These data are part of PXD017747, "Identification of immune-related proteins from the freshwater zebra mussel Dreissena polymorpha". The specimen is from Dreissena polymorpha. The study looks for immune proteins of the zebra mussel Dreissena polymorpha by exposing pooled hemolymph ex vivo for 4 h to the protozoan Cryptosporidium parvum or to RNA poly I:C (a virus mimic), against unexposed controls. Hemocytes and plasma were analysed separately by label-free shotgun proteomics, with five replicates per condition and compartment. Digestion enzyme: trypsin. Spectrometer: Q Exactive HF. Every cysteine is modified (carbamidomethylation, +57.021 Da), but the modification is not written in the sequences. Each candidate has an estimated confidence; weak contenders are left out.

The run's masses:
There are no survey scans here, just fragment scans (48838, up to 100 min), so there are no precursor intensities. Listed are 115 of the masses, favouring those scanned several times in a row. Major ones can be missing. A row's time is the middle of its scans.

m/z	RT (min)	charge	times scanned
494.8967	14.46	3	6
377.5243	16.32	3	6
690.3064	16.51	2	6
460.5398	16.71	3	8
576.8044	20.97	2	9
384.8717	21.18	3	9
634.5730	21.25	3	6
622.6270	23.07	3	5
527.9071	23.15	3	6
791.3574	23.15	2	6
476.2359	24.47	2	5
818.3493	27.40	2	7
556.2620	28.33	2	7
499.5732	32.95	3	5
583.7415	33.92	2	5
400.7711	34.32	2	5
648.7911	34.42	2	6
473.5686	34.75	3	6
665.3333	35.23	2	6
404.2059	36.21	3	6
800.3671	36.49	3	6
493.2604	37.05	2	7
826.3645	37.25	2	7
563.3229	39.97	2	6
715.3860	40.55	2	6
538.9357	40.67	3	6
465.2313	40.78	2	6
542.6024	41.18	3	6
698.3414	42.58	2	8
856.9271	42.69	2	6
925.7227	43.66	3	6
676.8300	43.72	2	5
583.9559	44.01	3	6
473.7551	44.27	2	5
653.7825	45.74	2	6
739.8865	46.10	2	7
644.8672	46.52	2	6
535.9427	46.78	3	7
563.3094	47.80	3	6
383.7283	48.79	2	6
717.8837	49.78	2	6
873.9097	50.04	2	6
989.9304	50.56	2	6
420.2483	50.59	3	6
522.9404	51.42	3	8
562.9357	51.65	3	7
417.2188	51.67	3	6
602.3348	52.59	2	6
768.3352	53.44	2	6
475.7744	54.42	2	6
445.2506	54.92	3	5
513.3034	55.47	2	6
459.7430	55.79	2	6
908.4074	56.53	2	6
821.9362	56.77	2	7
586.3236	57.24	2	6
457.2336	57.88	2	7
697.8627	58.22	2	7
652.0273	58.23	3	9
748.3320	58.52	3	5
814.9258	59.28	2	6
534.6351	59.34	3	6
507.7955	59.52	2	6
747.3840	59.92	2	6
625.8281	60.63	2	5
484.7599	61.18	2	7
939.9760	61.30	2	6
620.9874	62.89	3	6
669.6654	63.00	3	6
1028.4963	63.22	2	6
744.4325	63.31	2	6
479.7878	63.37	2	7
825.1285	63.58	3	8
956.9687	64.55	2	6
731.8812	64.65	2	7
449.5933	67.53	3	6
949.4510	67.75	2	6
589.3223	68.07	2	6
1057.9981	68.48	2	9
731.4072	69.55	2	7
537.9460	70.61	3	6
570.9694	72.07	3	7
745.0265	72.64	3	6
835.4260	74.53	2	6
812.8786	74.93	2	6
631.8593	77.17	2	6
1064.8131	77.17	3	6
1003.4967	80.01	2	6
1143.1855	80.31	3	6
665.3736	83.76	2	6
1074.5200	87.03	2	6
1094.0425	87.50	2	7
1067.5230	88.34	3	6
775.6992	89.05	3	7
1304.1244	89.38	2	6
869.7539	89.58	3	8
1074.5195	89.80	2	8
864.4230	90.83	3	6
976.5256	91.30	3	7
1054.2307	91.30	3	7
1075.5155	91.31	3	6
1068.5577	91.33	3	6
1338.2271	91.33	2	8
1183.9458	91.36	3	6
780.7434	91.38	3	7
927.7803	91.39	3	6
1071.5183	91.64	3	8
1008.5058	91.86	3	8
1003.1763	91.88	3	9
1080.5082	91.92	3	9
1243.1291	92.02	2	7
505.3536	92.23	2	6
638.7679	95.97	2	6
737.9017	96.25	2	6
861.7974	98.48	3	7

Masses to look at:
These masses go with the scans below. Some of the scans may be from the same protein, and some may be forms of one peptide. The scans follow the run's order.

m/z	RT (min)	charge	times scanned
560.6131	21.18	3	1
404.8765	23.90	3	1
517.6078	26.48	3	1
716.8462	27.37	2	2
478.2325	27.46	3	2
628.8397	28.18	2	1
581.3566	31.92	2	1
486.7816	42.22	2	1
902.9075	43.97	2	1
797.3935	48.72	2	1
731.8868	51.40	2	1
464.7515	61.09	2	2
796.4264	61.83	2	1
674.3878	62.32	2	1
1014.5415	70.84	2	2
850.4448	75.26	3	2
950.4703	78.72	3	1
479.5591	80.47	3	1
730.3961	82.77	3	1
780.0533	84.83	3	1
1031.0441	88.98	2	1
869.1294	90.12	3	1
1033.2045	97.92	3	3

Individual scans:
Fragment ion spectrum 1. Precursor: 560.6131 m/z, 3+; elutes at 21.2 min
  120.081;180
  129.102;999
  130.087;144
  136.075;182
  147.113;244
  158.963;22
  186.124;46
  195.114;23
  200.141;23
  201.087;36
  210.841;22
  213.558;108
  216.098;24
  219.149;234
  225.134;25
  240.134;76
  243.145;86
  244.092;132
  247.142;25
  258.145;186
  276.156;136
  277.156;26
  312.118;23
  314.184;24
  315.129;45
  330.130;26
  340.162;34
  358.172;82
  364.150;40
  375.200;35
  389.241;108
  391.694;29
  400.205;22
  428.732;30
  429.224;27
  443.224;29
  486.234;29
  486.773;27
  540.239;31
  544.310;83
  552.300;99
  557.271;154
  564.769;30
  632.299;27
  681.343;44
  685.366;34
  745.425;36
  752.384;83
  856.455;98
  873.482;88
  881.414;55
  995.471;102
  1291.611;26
Possible peptides:
#1 GGKDQAKNEAEYIEK, probability 99%
Ion assignments:
y1 147.113
y2 276.156
y3 389.241
y4 552.300
y5 681.343
y6 752.384
y7 881.414
y8 995.471
b3 243.145
b4 358.172
b5 486.234
b6 557.271
b7 685.366
b8 2+ 400.205
b11 2+ 564.769
b12 1291.611
y1-H2O 129.102
y1-NH3 130.087
y2-H2O 258.145
b3-H2O 225.134
b4-H2O 340.162
b6-NH3 540.239
b8-NH3 2+ 391.694
int. GK 186.124
int. AK 200.141
int. EA 201.087
int. DQ-CO 216.098
int. DQ 244.092
int. YI 277.156
int. EAE-H2O 312.118
int. AKN 314.184
int. DQA 315.129
int. EAE 330.130
int. AEY 364.150
int. KDQA 443.224
immonium Y 136.075

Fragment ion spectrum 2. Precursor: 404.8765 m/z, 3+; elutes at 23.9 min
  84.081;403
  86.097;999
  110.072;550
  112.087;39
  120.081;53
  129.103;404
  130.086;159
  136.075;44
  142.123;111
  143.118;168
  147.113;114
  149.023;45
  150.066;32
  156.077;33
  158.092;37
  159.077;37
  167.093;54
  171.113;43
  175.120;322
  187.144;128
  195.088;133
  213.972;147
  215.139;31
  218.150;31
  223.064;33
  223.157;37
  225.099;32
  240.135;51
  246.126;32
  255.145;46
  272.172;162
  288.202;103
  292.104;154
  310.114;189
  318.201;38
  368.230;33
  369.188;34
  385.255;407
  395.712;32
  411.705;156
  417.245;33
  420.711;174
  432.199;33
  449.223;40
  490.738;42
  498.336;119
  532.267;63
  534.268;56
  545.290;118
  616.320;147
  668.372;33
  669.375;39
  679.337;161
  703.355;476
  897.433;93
Possible peptides:
#1 ITTGHSACLPR, probability 99%
Ion assignments:
y1 175.120
y2 272.172
y3 385.255
y4 545.290
y5 616.320
y6 703.355
y7 2+ 420.711
y8 897.433
y8 2+ 449.223
b2 215.139
y1-NH3 158.092
y2-NH3 255.145
y3-NH3 368.230
y7-H2O 2+ 411.705
y9-H2O 2+ 490.738
a2 187.144
int. TG 159.077
int. GH-CO 167.093
int. GH 195.088
int. HS 225.099
immonium L/I 86.097
immonium H 110.072
immonium R-NH3 112.087

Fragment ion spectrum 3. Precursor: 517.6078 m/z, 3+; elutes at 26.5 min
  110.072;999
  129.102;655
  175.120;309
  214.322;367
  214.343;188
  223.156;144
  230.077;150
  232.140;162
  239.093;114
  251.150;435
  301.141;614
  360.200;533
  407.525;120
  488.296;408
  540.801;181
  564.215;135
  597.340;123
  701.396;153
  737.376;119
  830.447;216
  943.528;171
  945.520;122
Possible peptides:
#1 NDQLHLENVKQGR, probability 99%
Ion assignments:
y1 175.120
y2 232.140
y3 360.200
y4 488.296
y6 701.396
y7 830.447
y8 943.528
y9 2+ 540.801
y10 2+ 597.340
b2 230.077
int. LH-CO 223.156
int. LH 251.150
immonium H 110.072

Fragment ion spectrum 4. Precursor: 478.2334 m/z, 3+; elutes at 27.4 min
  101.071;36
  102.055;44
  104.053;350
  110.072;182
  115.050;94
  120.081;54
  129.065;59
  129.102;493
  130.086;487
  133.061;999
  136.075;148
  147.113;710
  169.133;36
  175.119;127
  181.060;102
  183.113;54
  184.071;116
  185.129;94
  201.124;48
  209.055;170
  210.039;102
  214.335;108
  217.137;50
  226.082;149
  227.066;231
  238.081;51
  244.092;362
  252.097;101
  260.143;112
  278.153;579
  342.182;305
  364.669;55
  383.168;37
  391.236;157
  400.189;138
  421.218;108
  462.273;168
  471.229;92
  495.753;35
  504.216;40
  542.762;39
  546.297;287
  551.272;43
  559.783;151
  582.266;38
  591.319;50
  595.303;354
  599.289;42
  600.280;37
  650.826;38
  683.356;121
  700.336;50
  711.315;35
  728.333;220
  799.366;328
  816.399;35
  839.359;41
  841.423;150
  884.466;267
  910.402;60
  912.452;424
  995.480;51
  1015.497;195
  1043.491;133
Possible peptides:
#1 DQAQRDQEALMK, probability 99%
Ion assignments:
y1 147.113
y2 278.153
y3 391.236
y4 462.273
y5 591.319
y8 2+ 495.753
y9 2+ 559.783
y10 2+ 595.303
b2 244.092
b5 599.289
y1-H2O 129.102
y1-NH3 130.086
y2-H2O 260.143
y9-NH3 2+ 551.272
b2-H2O 226.082
b2-NH3 227.066
b5-NH3 582.266
int. AQRD 471.229
immonium Q 101.071
immonium E 102.055
immonium M 104.053

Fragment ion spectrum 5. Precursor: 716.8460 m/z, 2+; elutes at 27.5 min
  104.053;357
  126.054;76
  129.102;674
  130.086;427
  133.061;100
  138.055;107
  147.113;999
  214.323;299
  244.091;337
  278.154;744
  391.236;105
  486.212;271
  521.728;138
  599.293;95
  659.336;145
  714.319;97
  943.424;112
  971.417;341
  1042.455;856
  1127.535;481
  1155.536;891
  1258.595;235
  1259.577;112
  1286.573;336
Same neutral mass as scan 4, at another charge and at about the same time. Recurring here: scan 4's b2, b5, y1, y2 and y3.
Possible peptides:
#1 DQAQRDQEALMK, probability 99%
Ion assignments:
y1 147.113
y2 278.154
y3 391.236
y11 2+ 659.336
b2 244.091
b5 599.293
b6 714.319
b8 971.417
b8 2+ 486.212
b9 1042.455
b9 2+ 521.728
b10 1155.536
b11 1286.573
y1-H2O 129.102
y1-NH3 130.086
a8 943.424
immonium M 104.053

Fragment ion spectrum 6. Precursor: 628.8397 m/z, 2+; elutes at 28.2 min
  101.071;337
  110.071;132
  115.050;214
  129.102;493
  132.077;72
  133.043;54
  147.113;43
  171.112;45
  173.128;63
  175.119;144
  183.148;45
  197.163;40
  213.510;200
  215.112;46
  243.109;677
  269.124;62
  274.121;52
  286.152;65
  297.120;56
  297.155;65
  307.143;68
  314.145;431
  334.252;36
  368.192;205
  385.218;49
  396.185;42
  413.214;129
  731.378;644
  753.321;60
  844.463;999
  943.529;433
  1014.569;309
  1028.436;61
Possible peptides:
#1 GGQAVITNQNVR, probability 99%
Ion assignments:
y1 175.119
y6 731.378
y7 844.463
y8 943.529
y9 1014.569
b2 115.050
b3 243.109
b4 314.145
b5 413.214
b4-NH3 297.120
b5-NH3 396.185
a3 215.112
a4 286.152
a5 385.218
int. AV 171.112
immonium Q 101.071

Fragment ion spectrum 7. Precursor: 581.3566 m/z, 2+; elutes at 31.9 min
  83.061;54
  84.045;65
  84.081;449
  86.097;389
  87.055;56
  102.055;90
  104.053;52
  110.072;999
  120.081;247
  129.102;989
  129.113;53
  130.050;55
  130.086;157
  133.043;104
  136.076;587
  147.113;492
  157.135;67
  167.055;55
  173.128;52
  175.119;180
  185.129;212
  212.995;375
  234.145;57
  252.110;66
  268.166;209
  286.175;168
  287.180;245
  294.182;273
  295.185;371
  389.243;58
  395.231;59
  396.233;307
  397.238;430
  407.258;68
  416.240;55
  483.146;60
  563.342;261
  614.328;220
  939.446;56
Possible peptides: unknown

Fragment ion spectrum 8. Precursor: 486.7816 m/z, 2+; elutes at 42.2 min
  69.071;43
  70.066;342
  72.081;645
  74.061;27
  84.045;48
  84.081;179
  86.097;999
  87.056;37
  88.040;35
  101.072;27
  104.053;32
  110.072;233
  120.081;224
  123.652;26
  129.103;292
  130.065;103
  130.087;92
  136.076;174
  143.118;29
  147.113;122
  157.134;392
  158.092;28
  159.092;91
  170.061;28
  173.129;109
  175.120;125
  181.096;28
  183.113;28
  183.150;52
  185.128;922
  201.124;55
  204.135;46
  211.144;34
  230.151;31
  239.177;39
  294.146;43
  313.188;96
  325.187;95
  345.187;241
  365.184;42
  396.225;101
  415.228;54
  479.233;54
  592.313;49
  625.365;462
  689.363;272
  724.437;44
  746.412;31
Possible peptides:
#1 IAVPLNAM[Oxidation]K, probability 99%
Ion assignments:
y1 147.113
y2 294.146
y3 365.184
y4 479.233
y5 592.313
y6 689.363
y6 2+ 345.187
b2 185.128
y1-H2O 129.103
y1-NH3 130.087
y2-CH4SO 230.151
y4-CH4SO 415.228
y6-CH4SO 625.365
y6-CH4SO 2+ 313.188
y7-CH4SO 724.437
a2 157.134
int. PL-CO 183.150
int. PL 211.144
int. PLN 325.187
int. PLNA 396.225
immonium P 70.066
immonium V 72.081
immonium K-NH3 84.081
immonium L/I 86.097
immonium N 87.056
immonium M 104.053

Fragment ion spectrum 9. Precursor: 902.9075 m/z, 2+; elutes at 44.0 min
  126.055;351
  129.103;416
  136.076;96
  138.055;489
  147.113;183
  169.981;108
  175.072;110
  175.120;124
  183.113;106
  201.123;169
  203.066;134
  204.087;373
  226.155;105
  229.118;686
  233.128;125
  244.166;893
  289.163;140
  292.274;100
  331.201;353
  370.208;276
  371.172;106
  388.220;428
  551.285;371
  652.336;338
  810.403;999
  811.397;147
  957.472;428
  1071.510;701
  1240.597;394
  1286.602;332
Possible peptides:
#1 LDSSDSQNFGTTYGSPK selected as M+1, probability 99%
Ion assignments:
y1 147.113
y2 244.166
y3 331.201
y4 388.220
y5 551.285
y6 652.336
y8 810.403
y9 957.472
y10 1071.510
y12 1286.602
b2 229.118
y1-H2O 129.103
y2-H2O 226.155
y4-H2O 370.208
a2 201.123
int. SS 175.072
int. DS 203.066
immonium Y 136.076

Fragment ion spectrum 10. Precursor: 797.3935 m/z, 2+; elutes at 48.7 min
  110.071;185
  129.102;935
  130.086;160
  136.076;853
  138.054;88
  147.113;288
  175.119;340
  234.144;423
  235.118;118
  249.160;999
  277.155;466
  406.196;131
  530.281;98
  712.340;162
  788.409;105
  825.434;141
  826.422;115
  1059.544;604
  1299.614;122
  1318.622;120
Possible peptides:
#1 YIEEPHISVYESK, probability 99%
Ion assignments:
y1 147.113
y2 234.144
y7 825.434
y9 1059.544
y9 2+ 530.281
b2 277.155
b3 406.196
y1-H2O 129.102
y1-NH3 130.086
y11-H2O 1299.614
a2 249.160
int. PH 235.118
immonium H 110.071
immonium Y 136.076

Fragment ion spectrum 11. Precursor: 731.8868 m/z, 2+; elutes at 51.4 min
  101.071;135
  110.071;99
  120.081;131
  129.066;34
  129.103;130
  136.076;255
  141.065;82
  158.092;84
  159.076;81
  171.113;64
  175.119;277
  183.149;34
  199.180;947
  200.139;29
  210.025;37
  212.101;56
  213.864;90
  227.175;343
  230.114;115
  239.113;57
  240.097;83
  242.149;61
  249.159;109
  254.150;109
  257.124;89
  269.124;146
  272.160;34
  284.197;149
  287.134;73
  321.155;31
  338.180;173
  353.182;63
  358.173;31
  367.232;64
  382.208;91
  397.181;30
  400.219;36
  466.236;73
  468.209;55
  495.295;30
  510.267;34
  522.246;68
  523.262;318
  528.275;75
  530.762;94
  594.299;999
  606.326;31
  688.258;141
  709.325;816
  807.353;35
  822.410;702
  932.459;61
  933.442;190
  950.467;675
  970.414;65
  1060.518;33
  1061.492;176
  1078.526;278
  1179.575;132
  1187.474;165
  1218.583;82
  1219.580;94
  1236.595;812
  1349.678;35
Possible peptides:
#1 ILGTQQLDAGQYR, probability 99%
Ion assignments:
y1 175.119
y2 338.180
y3 466.236
y4 523.262
y5 594.299
y6 709.325
y7 822.410
y8 950.467
y9 1078.526
y10 1179.575
y11 1236.595
y12 1349.678
b2 227.175
b3 284.197
y1-NH3 158.092
y2-NH3 321.155
y8-H2O 932.459
y8-NH3 933.442
y9-H2O 1060.518
y9-NH3 1061.492
y9-H2O 2+ 530.762
y11-H2O 1218.583
y11-NH3 1219.580
b4-H2O 367.232
b5-H2O 495.295
a2 199.180
int. AG 129.066
int. GT-H2O 141.065
int. GT 159.076
int. LG 171.113
int. TQ-H2O 212.101
int. TQ 230.114
int. QL 242.149
int. LGT-H2O 254.150
int. QQ 257.124
int. GTQ-H2O 269.124
int. LGT 272.160
int. GTQ 287.134
int. TQQ 358.173
int. LGTQ 400.219
immonium Q 101.071
immonium Y 136.076

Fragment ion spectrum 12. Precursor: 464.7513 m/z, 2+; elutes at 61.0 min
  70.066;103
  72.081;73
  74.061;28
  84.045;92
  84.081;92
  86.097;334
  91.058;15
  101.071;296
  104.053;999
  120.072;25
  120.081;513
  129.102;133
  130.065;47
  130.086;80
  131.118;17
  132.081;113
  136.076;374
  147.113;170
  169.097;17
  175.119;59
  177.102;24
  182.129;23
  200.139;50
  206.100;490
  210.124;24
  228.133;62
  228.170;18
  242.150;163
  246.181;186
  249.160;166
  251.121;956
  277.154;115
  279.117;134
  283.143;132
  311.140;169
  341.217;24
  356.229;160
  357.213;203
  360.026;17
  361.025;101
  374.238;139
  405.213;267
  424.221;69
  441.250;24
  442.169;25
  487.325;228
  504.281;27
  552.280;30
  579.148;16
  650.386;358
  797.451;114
Possible peptides:
#1 MFYLQVK, probability 99%
Ion assignments:
y1 147.113
y2 246.181
y3 374.238
y4 487.325
y5 650.386
y6 797.451
b2 279.117
y1-H2O 129.102
y1-NH3 130.086
y2-H2O 228.170
y3-H2O 356.229
y3-NH3 357.213
a2 251.121
int. QV-CO 200.139
int. QV 228.133
int. LQ 242.150
int. YL-CO 249.160
int. YL 277.154
int. FY-CO 283.143
int. FY 311.140
int. LQV 341.217
int. YLQ 405.213
int. FYL 424.221
int. YLQV 504.281
int. FYLQ 552.280
immonium V 72.081
immonium Q-NH3 84.045
immonium K-NH3 84.081
immonium L/I 86.097
immonium Q 101.071
immonium M 104.053
immonium F 120.081
immonium Y 136.076

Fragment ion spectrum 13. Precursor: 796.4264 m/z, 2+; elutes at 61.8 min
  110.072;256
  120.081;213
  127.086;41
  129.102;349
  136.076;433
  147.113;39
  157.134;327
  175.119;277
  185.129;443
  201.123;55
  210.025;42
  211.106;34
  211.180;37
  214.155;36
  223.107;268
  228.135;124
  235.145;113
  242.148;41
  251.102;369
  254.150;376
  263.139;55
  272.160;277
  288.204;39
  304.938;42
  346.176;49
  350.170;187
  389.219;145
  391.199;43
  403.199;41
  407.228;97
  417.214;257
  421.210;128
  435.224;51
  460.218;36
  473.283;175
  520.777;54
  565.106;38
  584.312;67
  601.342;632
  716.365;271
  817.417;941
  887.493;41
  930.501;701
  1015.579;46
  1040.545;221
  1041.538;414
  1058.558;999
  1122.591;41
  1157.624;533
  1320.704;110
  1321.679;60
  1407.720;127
Possible peptides:
#1 ALSYVQITDQGQLR, probability 99%
Ion assignments:
y1 175.119
y2 288.204
y4 473.283
y5 601.342
y6 716.365
y7 817.417
y8 930.501
y9 1058.558
y10 1157.624
y12 1407.720
b2 185.129
b3 272.160
b4 435.224
y5-NH3 584.312
y9-H2O 1040.545
y9-NH3 1041.538
y9-H2O 2+ 520.777
b3-H2O 254.150
b4-H2O 417.214
a2 157.134
a4 407.228
int. LS 201.123
int. QI-CO 214.155
int. SY-CO 223.107
int. VQ 228.135
int. YV-CO 235.145
int. QI 242.148
int. SY 251.102
int. YV 263.139
int. SYV 350.170
int. YVQ 391.199
immonium Y 136.076

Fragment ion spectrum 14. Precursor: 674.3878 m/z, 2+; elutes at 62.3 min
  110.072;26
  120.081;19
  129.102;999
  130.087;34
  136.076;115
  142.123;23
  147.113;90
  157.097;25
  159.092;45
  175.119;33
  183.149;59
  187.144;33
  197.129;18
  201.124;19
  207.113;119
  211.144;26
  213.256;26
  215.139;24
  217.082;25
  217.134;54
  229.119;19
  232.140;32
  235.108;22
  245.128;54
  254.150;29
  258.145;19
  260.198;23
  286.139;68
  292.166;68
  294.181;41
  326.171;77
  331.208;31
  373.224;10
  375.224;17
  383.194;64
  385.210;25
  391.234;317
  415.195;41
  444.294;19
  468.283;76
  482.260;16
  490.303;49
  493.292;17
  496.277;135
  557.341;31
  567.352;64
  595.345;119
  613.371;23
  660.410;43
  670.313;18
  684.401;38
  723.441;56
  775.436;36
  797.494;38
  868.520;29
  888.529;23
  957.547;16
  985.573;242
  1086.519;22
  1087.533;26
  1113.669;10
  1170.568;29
Possible peptides:
#1 AYKPIDGLVPFK, probability 99%
Ion assignments:
y1 147.113
y2 294.181
y3 391.234
y4 490.303
y6 660.410
y7 775.436
y8 888.529
y9 985.573
y9 2+ 493.292
y10 1113.669
y10 2+ 557.341
b2 235.108
b9 957.547
y1-H2O 129.102
y1-NH3 130.087
y3-H2O 373.224
a2 207.113
int. IDG 286.139
int. PID 326.171
int. PIDG 383.194
int. DGLV 385.210
int. PIDGL 496.277
int. PIDGLV 595.345
immonium F 120.081
immonium Y 136.076

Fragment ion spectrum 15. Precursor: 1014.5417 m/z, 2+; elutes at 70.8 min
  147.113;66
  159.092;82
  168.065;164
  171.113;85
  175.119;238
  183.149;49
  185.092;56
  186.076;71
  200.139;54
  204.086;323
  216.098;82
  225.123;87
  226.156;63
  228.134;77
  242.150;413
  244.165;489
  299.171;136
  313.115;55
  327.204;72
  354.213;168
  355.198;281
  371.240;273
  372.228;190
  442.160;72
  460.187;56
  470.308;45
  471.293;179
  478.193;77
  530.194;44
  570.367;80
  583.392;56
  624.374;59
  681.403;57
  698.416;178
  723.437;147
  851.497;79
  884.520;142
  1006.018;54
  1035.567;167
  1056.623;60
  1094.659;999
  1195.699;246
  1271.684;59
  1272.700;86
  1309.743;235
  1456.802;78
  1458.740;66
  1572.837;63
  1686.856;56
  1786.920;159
Possible peptides:
#1 LQGGTDFNTPLSVQVVQPK, probability 99%
Ion assignments:
y1 147.113
y2 244.165
y3 372.228
y4 471.293
y5 570.367
y6 698.416
y8 884.520
y10 1094.659
y11 1195.699
y12 1309.743
y13 1456.802
y17 1786.920
b2 242.150
b3 299.171
b14 1458.740
y2-H2O 226.156
y3-H2O 354.213
y3-NH3 355.198
y6-NH3 681.403
b2-NH3 225.123
prec-NH3 2+ 1006.018
int. VQ-CO 200.139
int. NT 216.098
int. VQ 228.134
int. VQV 327.204
int. TDFN 478.193
int. PLSVQV 624.374

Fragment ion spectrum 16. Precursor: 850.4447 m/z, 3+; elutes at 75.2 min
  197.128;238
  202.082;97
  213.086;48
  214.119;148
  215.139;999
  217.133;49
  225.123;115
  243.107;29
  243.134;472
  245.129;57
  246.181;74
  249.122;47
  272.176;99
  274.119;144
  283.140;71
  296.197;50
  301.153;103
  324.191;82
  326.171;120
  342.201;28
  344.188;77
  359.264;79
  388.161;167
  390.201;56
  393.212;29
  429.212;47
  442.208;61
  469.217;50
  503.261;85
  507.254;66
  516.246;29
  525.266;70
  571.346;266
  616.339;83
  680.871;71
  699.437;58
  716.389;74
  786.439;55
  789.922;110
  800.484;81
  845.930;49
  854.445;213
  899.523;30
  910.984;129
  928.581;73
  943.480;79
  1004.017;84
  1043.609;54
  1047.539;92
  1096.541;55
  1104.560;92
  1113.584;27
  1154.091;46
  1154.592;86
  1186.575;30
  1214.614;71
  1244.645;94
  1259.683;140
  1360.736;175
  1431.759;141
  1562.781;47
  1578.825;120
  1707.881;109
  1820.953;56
Possible peptides:
#1 EIVNSWIEFATSEDKTKPDIVK, probability 99%
Ion assignments:
y2 246.181
y3 359.264
y5 571.346
y6 699.437
y7 800.484
y8 928.581
y9 1043.609
y11 1259.683
y12 1360.736
y12 2+ 680.871
y13 1431.759
y13 2+ 716.389
y14 1578.825
y14 2+ 789.922
y15 1707.881
y15 2+ 854.445
y16 1820.953
y16 2+ 910.984
y17 2+ 1004.017
y18 2+ 1047.539
y19 2+ 1104.560
y20 2+ 1154.091
b2 243.134
b3 342.201
y15-NH3 2+ 845.930
b2-H2O 225.123
b3-H2O 324.191
b5-H2O 525.266
a2 215.139
int. NS 202.082
int. PD 213.086
int. VN 214.119
int. SW 274.119
int. PDI 326.171
int. NSW 388.161
int. IEF 390.201
int. WIE 429.212
int. SWIE 516.246
y20 2+ isotope 1154.592

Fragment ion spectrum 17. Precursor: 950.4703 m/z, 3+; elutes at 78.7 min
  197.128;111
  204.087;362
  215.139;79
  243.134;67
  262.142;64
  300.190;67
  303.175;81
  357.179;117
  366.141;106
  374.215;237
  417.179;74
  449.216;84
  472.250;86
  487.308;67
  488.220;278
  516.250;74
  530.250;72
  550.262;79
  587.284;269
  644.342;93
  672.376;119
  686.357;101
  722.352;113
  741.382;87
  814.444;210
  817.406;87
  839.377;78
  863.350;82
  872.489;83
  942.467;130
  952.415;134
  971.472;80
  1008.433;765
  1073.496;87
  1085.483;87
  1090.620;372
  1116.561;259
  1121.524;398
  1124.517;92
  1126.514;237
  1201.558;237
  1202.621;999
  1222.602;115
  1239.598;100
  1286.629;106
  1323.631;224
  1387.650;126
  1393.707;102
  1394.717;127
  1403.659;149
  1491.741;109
Possible peptides:
#1 RDVTPTASNMQLMTWDESLANIAQR selected as M+1, probability 90%
Ion assignments:
y2 303.175
y3 374.215
y4 487.308
y6 672.376
y8 872.489
y10 1116.561
y22 2+ 1239.598
b4 472.250
b7 741.382
b9 942.467
b10 1073.496
b11 1201.558
b20 2+ 1124.517
y10-NH3 2+ 550.262

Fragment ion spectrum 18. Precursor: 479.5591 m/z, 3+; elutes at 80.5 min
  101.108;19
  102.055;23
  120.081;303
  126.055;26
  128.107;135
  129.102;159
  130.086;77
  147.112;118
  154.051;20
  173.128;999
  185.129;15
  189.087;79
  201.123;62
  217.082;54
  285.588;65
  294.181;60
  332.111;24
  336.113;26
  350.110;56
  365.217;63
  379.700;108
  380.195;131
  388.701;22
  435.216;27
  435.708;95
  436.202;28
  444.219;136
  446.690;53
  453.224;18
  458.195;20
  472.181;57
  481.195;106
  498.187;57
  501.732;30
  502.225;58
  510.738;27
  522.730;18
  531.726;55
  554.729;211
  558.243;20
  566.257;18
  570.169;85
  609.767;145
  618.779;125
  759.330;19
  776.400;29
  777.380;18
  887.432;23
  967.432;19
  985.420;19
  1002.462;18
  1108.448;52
Possible peptides: unidentified

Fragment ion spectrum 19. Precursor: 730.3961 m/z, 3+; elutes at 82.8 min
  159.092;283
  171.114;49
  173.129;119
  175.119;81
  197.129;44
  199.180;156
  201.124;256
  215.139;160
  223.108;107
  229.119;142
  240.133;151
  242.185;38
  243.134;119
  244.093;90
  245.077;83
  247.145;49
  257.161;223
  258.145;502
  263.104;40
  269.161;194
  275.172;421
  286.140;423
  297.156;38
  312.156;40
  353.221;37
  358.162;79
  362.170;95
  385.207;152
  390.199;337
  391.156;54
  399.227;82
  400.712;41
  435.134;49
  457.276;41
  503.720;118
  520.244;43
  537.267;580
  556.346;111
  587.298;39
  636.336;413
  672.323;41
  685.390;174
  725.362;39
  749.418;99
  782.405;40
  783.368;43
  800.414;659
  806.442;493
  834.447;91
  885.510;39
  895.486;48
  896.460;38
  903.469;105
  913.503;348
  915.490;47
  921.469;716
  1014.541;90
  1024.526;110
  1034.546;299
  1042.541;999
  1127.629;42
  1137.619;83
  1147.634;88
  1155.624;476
Possible peptides:
#1 KLGGTVEDIELIDGLVFDQK, probability 99%
Ion assignments:
y2 275.172
y3 390.199
y4 537.267
y5 636.336
y6 749.418
y7 806.442
y8 921.469
y9 1034.546
y10 1147.634
b2 242.185
b5 457.276
b6 556.346
b7 685.390
b8 800.414
b8 2+ 400.712
b9 913.503
b10 1042.541
b11 1155.624
y2-H2O 257.161
y2-NH3 258.145
y4-NH3 520.244
b8-H2O 782.405
b9-H2O 895.486
b10-H2O 1024.526
b11-H2O 1137.619
a9 885.510
a10 1014.541
a11 1127.629
int. LG 171.114
int. TV-CO 173.129
int. TV 201.124
int. IE-CO 215.139
int. VE 229.119
int. IE 243.134
int. DQ 244.093
int. ED 245.077
int. VF 247.145
int. FD 263.104
int. IDG 286.140
int. EDI 358.162
int. VFD 362.170
int. DGLV 385.207
int. LIDG 399.227

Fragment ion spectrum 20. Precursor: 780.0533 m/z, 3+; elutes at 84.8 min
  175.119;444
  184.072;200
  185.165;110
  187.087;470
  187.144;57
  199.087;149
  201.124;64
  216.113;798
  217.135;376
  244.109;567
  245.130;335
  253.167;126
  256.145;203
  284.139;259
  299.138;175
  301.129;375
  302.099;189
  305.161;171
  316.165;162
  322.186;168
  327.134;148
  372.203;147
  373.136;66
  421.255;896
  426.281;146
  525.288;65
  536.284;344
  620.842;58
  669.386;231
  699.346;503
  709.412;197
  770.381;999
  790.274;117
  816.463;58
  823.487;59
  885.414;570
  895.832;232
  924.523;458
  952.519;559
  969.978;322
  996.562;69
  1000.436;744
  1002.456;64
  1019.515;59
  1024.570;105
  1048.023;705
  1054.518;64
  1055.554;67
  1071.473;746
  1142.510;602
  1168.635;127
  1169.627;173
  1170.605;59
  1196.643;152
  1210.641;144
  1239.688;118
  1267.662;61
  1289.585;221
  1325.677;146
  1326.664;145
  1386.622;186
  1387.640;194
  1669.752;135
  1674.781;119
Possible peptides: no confident match

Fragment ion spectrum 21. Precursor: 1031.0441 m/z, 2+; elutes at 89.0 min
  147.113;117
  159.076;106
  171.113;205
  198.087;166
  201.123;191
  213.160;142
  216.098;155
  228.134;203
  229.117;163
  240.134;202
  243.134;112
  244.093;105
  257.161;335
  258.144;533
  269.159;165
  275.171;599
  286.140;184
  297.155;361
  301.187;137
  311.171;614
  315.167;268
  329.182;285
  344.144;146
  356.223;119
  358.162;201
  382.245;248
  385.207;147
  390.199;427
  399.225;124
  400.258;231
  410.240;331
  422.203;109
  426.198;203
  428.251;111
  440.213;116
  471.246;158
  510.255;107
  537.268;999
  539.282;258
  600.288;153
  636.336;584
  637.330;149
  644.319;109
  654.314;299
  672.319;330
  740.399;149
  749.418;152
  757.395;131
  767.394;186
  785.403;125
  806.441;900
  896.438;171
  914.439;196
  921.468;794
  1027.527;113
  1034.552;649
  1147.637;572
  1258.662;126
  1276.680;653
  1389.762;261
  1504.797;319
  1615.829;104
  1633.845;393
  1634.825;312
Relative to scan 19, the neutral mass is about 128.09 Da lighter. Shared peaks include that scan's y3, y4, y5, y6, y7, y8, y9 and y10. Moved by the same mass: that scan's b5 to 329.182 (b4 here), b6 to 428.251 (b5 here), b8 to 672.319 (b7 here), b9 to 785.403 (b8 here), b10 to 914.439 (b9 here).
Possible peptides:
#1 LGGTVEDIELIDGLVFDQK, probability 99%
Ion assignments:
y1 147.113
y2 275.171
y3 390.199
y4 537.268
y5 636.336
y6 749.418
y7 806.441
y8 921.468
y9 1034.552
y10 1147.637
y11 1276.680
y12 1389.762
y13 1504.797
y14 1633.845
b2 171.113
b3 228.134
b4 329.182
b5 428.251
b7 672.319
b8 785.403
b9 914.439
b10 1027.527
y2-H2O 257.161
y2-NH3 258.144
y11-H2O 1258.662
y14-H2O 1615.829
b4-H2O 311.171
b5-H2O 410.240
b6-H2O 539.282
b7-H2O 654.314
b8-H2O 767.394
b9-H2O 896.438
a4 301.187
a5 400.258
int. GT 159.076
int. GGT-H2O 198.087
int. TV 201.123
int. LV 213.160
int. GGT 216.098
int. VE 229.117
int. IE 243.134
int. DQ 244.093
int. IDG 286.140
int. GGTV 315.167
int. VED 344.144
int. EDI 358.162
int. DGLV 385.207
int. LIDG 399.225
int. DIEL 471.246

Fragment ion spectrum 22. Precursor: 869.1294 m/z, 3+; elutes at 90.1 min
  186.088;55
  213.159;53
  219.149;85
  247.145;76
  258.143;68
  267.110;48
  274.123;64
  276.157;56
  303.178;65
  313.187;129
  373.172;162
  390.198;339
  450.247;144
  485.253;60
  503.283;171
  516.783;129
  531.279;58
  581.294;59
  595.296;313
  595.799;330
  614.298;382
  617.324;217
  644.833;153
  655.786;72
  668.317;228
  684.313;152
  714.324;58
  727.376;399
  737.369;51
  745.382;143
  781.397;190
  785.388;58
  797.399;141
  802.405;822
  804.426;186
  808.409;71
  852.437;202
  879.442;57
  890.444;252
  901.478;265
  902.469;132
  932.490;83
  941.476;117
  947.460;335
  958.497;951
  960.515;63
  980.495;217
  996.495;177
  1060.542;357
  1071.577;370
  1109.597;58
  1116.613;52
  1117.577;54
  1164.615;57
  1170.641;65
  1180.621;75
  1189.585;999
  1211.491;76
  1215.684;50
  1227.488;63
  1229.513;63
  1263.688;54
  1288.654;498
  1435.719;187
Possible peptides:
#1 SFIHEIYGLEVFVLGVGQNINEK, probability 99%
Ion assignments:
y2 276.157
y3 390.198
y4 503.283
y5 617.324
y6 745.382
y7 802.405
y8 901.478
y9 958.497
y10 1071.577
y11 1170.641
b4 485.253
b5 614.298
b6 727.376
b7 890.444
b8 947.460
b9 1060.542
b10 1189.585
b10 2+ 595.296
b11 1288.654
b11 2+ 644.833
b12 1435.719
y2-H2O 258.143
y3-NH3 373.172
y7-NH3 785.388
y9-NH3 941.476
int. GQ 186.088
int. VL 213.159
int. VF-CO 219.149
int. VF 247.145
int. HE 267.110
b10 2+ isotope 595.799
Likely also present: NSYGGFSSTQDTVVALQALSMFGAR, 3+, precursor 869.75. Ions: y3 303.178, y4 450.247, y6 668.317, y7 781.397, y8 852.437, y9 980.495, y11 1164.615, y12 1263.688

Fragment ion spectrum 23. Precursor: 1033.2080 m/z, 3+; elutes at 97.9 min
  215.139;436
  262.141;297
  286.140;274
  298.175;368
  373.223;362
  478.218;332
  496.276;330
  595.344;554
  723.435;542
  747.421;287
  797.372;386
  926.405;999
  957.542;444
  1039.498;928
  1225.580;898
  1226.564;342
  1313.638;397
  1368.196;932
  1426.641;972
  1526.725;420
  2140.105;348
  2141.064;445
Possible peptides:
#1 AYKPIDGLVPFKEIVNSWIEFATSEDK selected as M+1, probability 80%
#2 AYKPIDGLVPFKEIVN[Deamidated]SWIEFATSEDK, probability 10%
Ion assignments (top candidate):
y2 262.141
y4 478.218
y7 797.372
y8 926.405
y9 1039.498
y10 1225.580
y12 1426.641
b9 957.542
int. IDG 286.140
int. PFK 373.223
int. PIDGL 496.276
int. PIDGLV 595.344

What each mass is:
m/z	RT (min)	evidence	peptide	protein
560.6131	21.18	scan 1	GGKDQAKNEAEYIEK	Acetyl-coenzyme A carboxylase carboxyl transferase subunit beta domain-containing protein (A0A9D4FW99)
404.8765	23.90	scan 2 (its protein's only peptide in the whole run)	ITTGHSACLPR	SCP domain-containing protein (A0A9D4JFG1) (rests on one peptide)
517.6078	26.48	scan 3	NDQLHLENVKQGR	FERM domain-containing protein (A0A9D4CQT9)
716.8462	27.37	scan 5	DQAQRDQEALMK	FERM domain-containing protein (A0A9D4CQT9)
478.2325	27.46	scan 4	DQAQRDQEALMK	FERM domain-containing protein (A0A9D4CQT9)
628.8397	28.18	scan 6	GGQAVITNQNVR	Ig-like domain-containing protein (A0A9D4F2V6)
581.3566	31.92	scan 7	no label	-
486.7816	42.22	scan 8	IAVPLNAM[Oxidation]K	Uncharacterized protein (A0A9D4FD58)
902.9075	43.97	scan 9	LDSSDSQNFGTTYGSPK selected as M+1	PDZ and LIM domain protein Zasp (A0A9D4RIS3)
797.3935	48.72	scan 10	YIEEPHISVYESK	Ig-like domain-containing protein (A0A9D4F2V6)
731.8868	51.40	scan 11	ILGTQQLDAGQYR	Ig-like domain-containing protein (A0A9D4F2V6)
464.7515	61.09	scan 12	MFYLQVK	FERM domain-containing protein (A0A9D4CQT9)
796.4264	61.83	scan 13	ALSYVQITDQGQLR	Ig-like domain-containing protein (A0A9D4F2V6)
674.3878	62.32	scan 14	AYKPIDGLVPFK	EF-hand domain-containing protein (A0A9D3YSH6)
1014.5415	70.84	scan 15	LQGGTDFNTPLSVQVVQPK	PDZ and LIM domain protein Zasp (A0A9D4RIS3)
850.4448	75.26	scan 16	EIVNSWIEFATSEDKTKPDIVK	EF-hand domain-containing protein (A0A9D3YSH6)
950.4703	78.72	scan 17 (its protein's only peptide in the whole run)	RDVTPTASNMQLMTWDESLANIAQR selected as M+1	SCP domain-containing protein (A0A9D4JFG1) (rests on one peptide)
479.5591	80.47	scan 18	no label	-
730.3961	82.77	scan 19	KLGGTVEDIELIDGLVFDQK	T-complex protein 1 subunit delta (A0A9D4LKH8)
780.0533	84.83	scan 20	no label	-
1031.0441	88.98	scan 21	LGGTVEDIELIDGLVFDQK	T-complex protein 1 subunit delta (A0A9D4LKH8)
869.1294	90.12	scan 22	SFIHEIYGLEVFVLGVGQNINEK	Uncharacterized protein (A0A9D4FD58)
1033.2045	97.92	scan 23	AYKPIDGLVPFKEIVNSWIEFATSEDK selected as M+1 (uncertain)	EF-hand domain-containing protein (A0A9D3YSH6)

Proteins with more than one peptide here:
- Scans 2 and 17: 2 peptides of SCP domain-containing protein (DPMN_135072, A0A9D4JFG1). These scans cover residues 71-81 and 103-127 of its 327 residues.
- Scans 3, 4, 5 and 12: 3 peptides of FERM domain-containing protein (DPMN_055454, A0A9D4CQT9). These scans cover residues 101-107, 447-458 and 530-542 of its 566 residues.
- Scans 6, 10, 11 and 13: 4 peptides of Ig-like domain-containing protein (DPMN_144864, A0A9D4F2V6). These scans cover residues 69-80, 118-130 and 164-190 of its 607 residues.
- Scans 8 and 22: 2 peptides of Uncharacterized protein (DPMN_149689, A0A9D4FD58). These scans cover residues 236-258 and 293-301 of its 532 residues.
- Scans 9 and 15: 2 peptides of PDZ and LIM domain protein Zasp (DPMN_030917, A0A9D4RIS3). These scans cover residues 26-44 and 249-265 of its 427 residues.
- Scans 14, 16 and 23: 3 peptides of EF-hand domain-containing protein (DPMN_065613, A0A9D3YSH6). These scans cover residues 140-173 of its 180 residues.
- Scans 19 and 21: 2 peptides of T-complex protein 1 subunit delta (DPMN_101754, A0A9D4LKH8). These scans cover residues 309-328 of its 635 residues.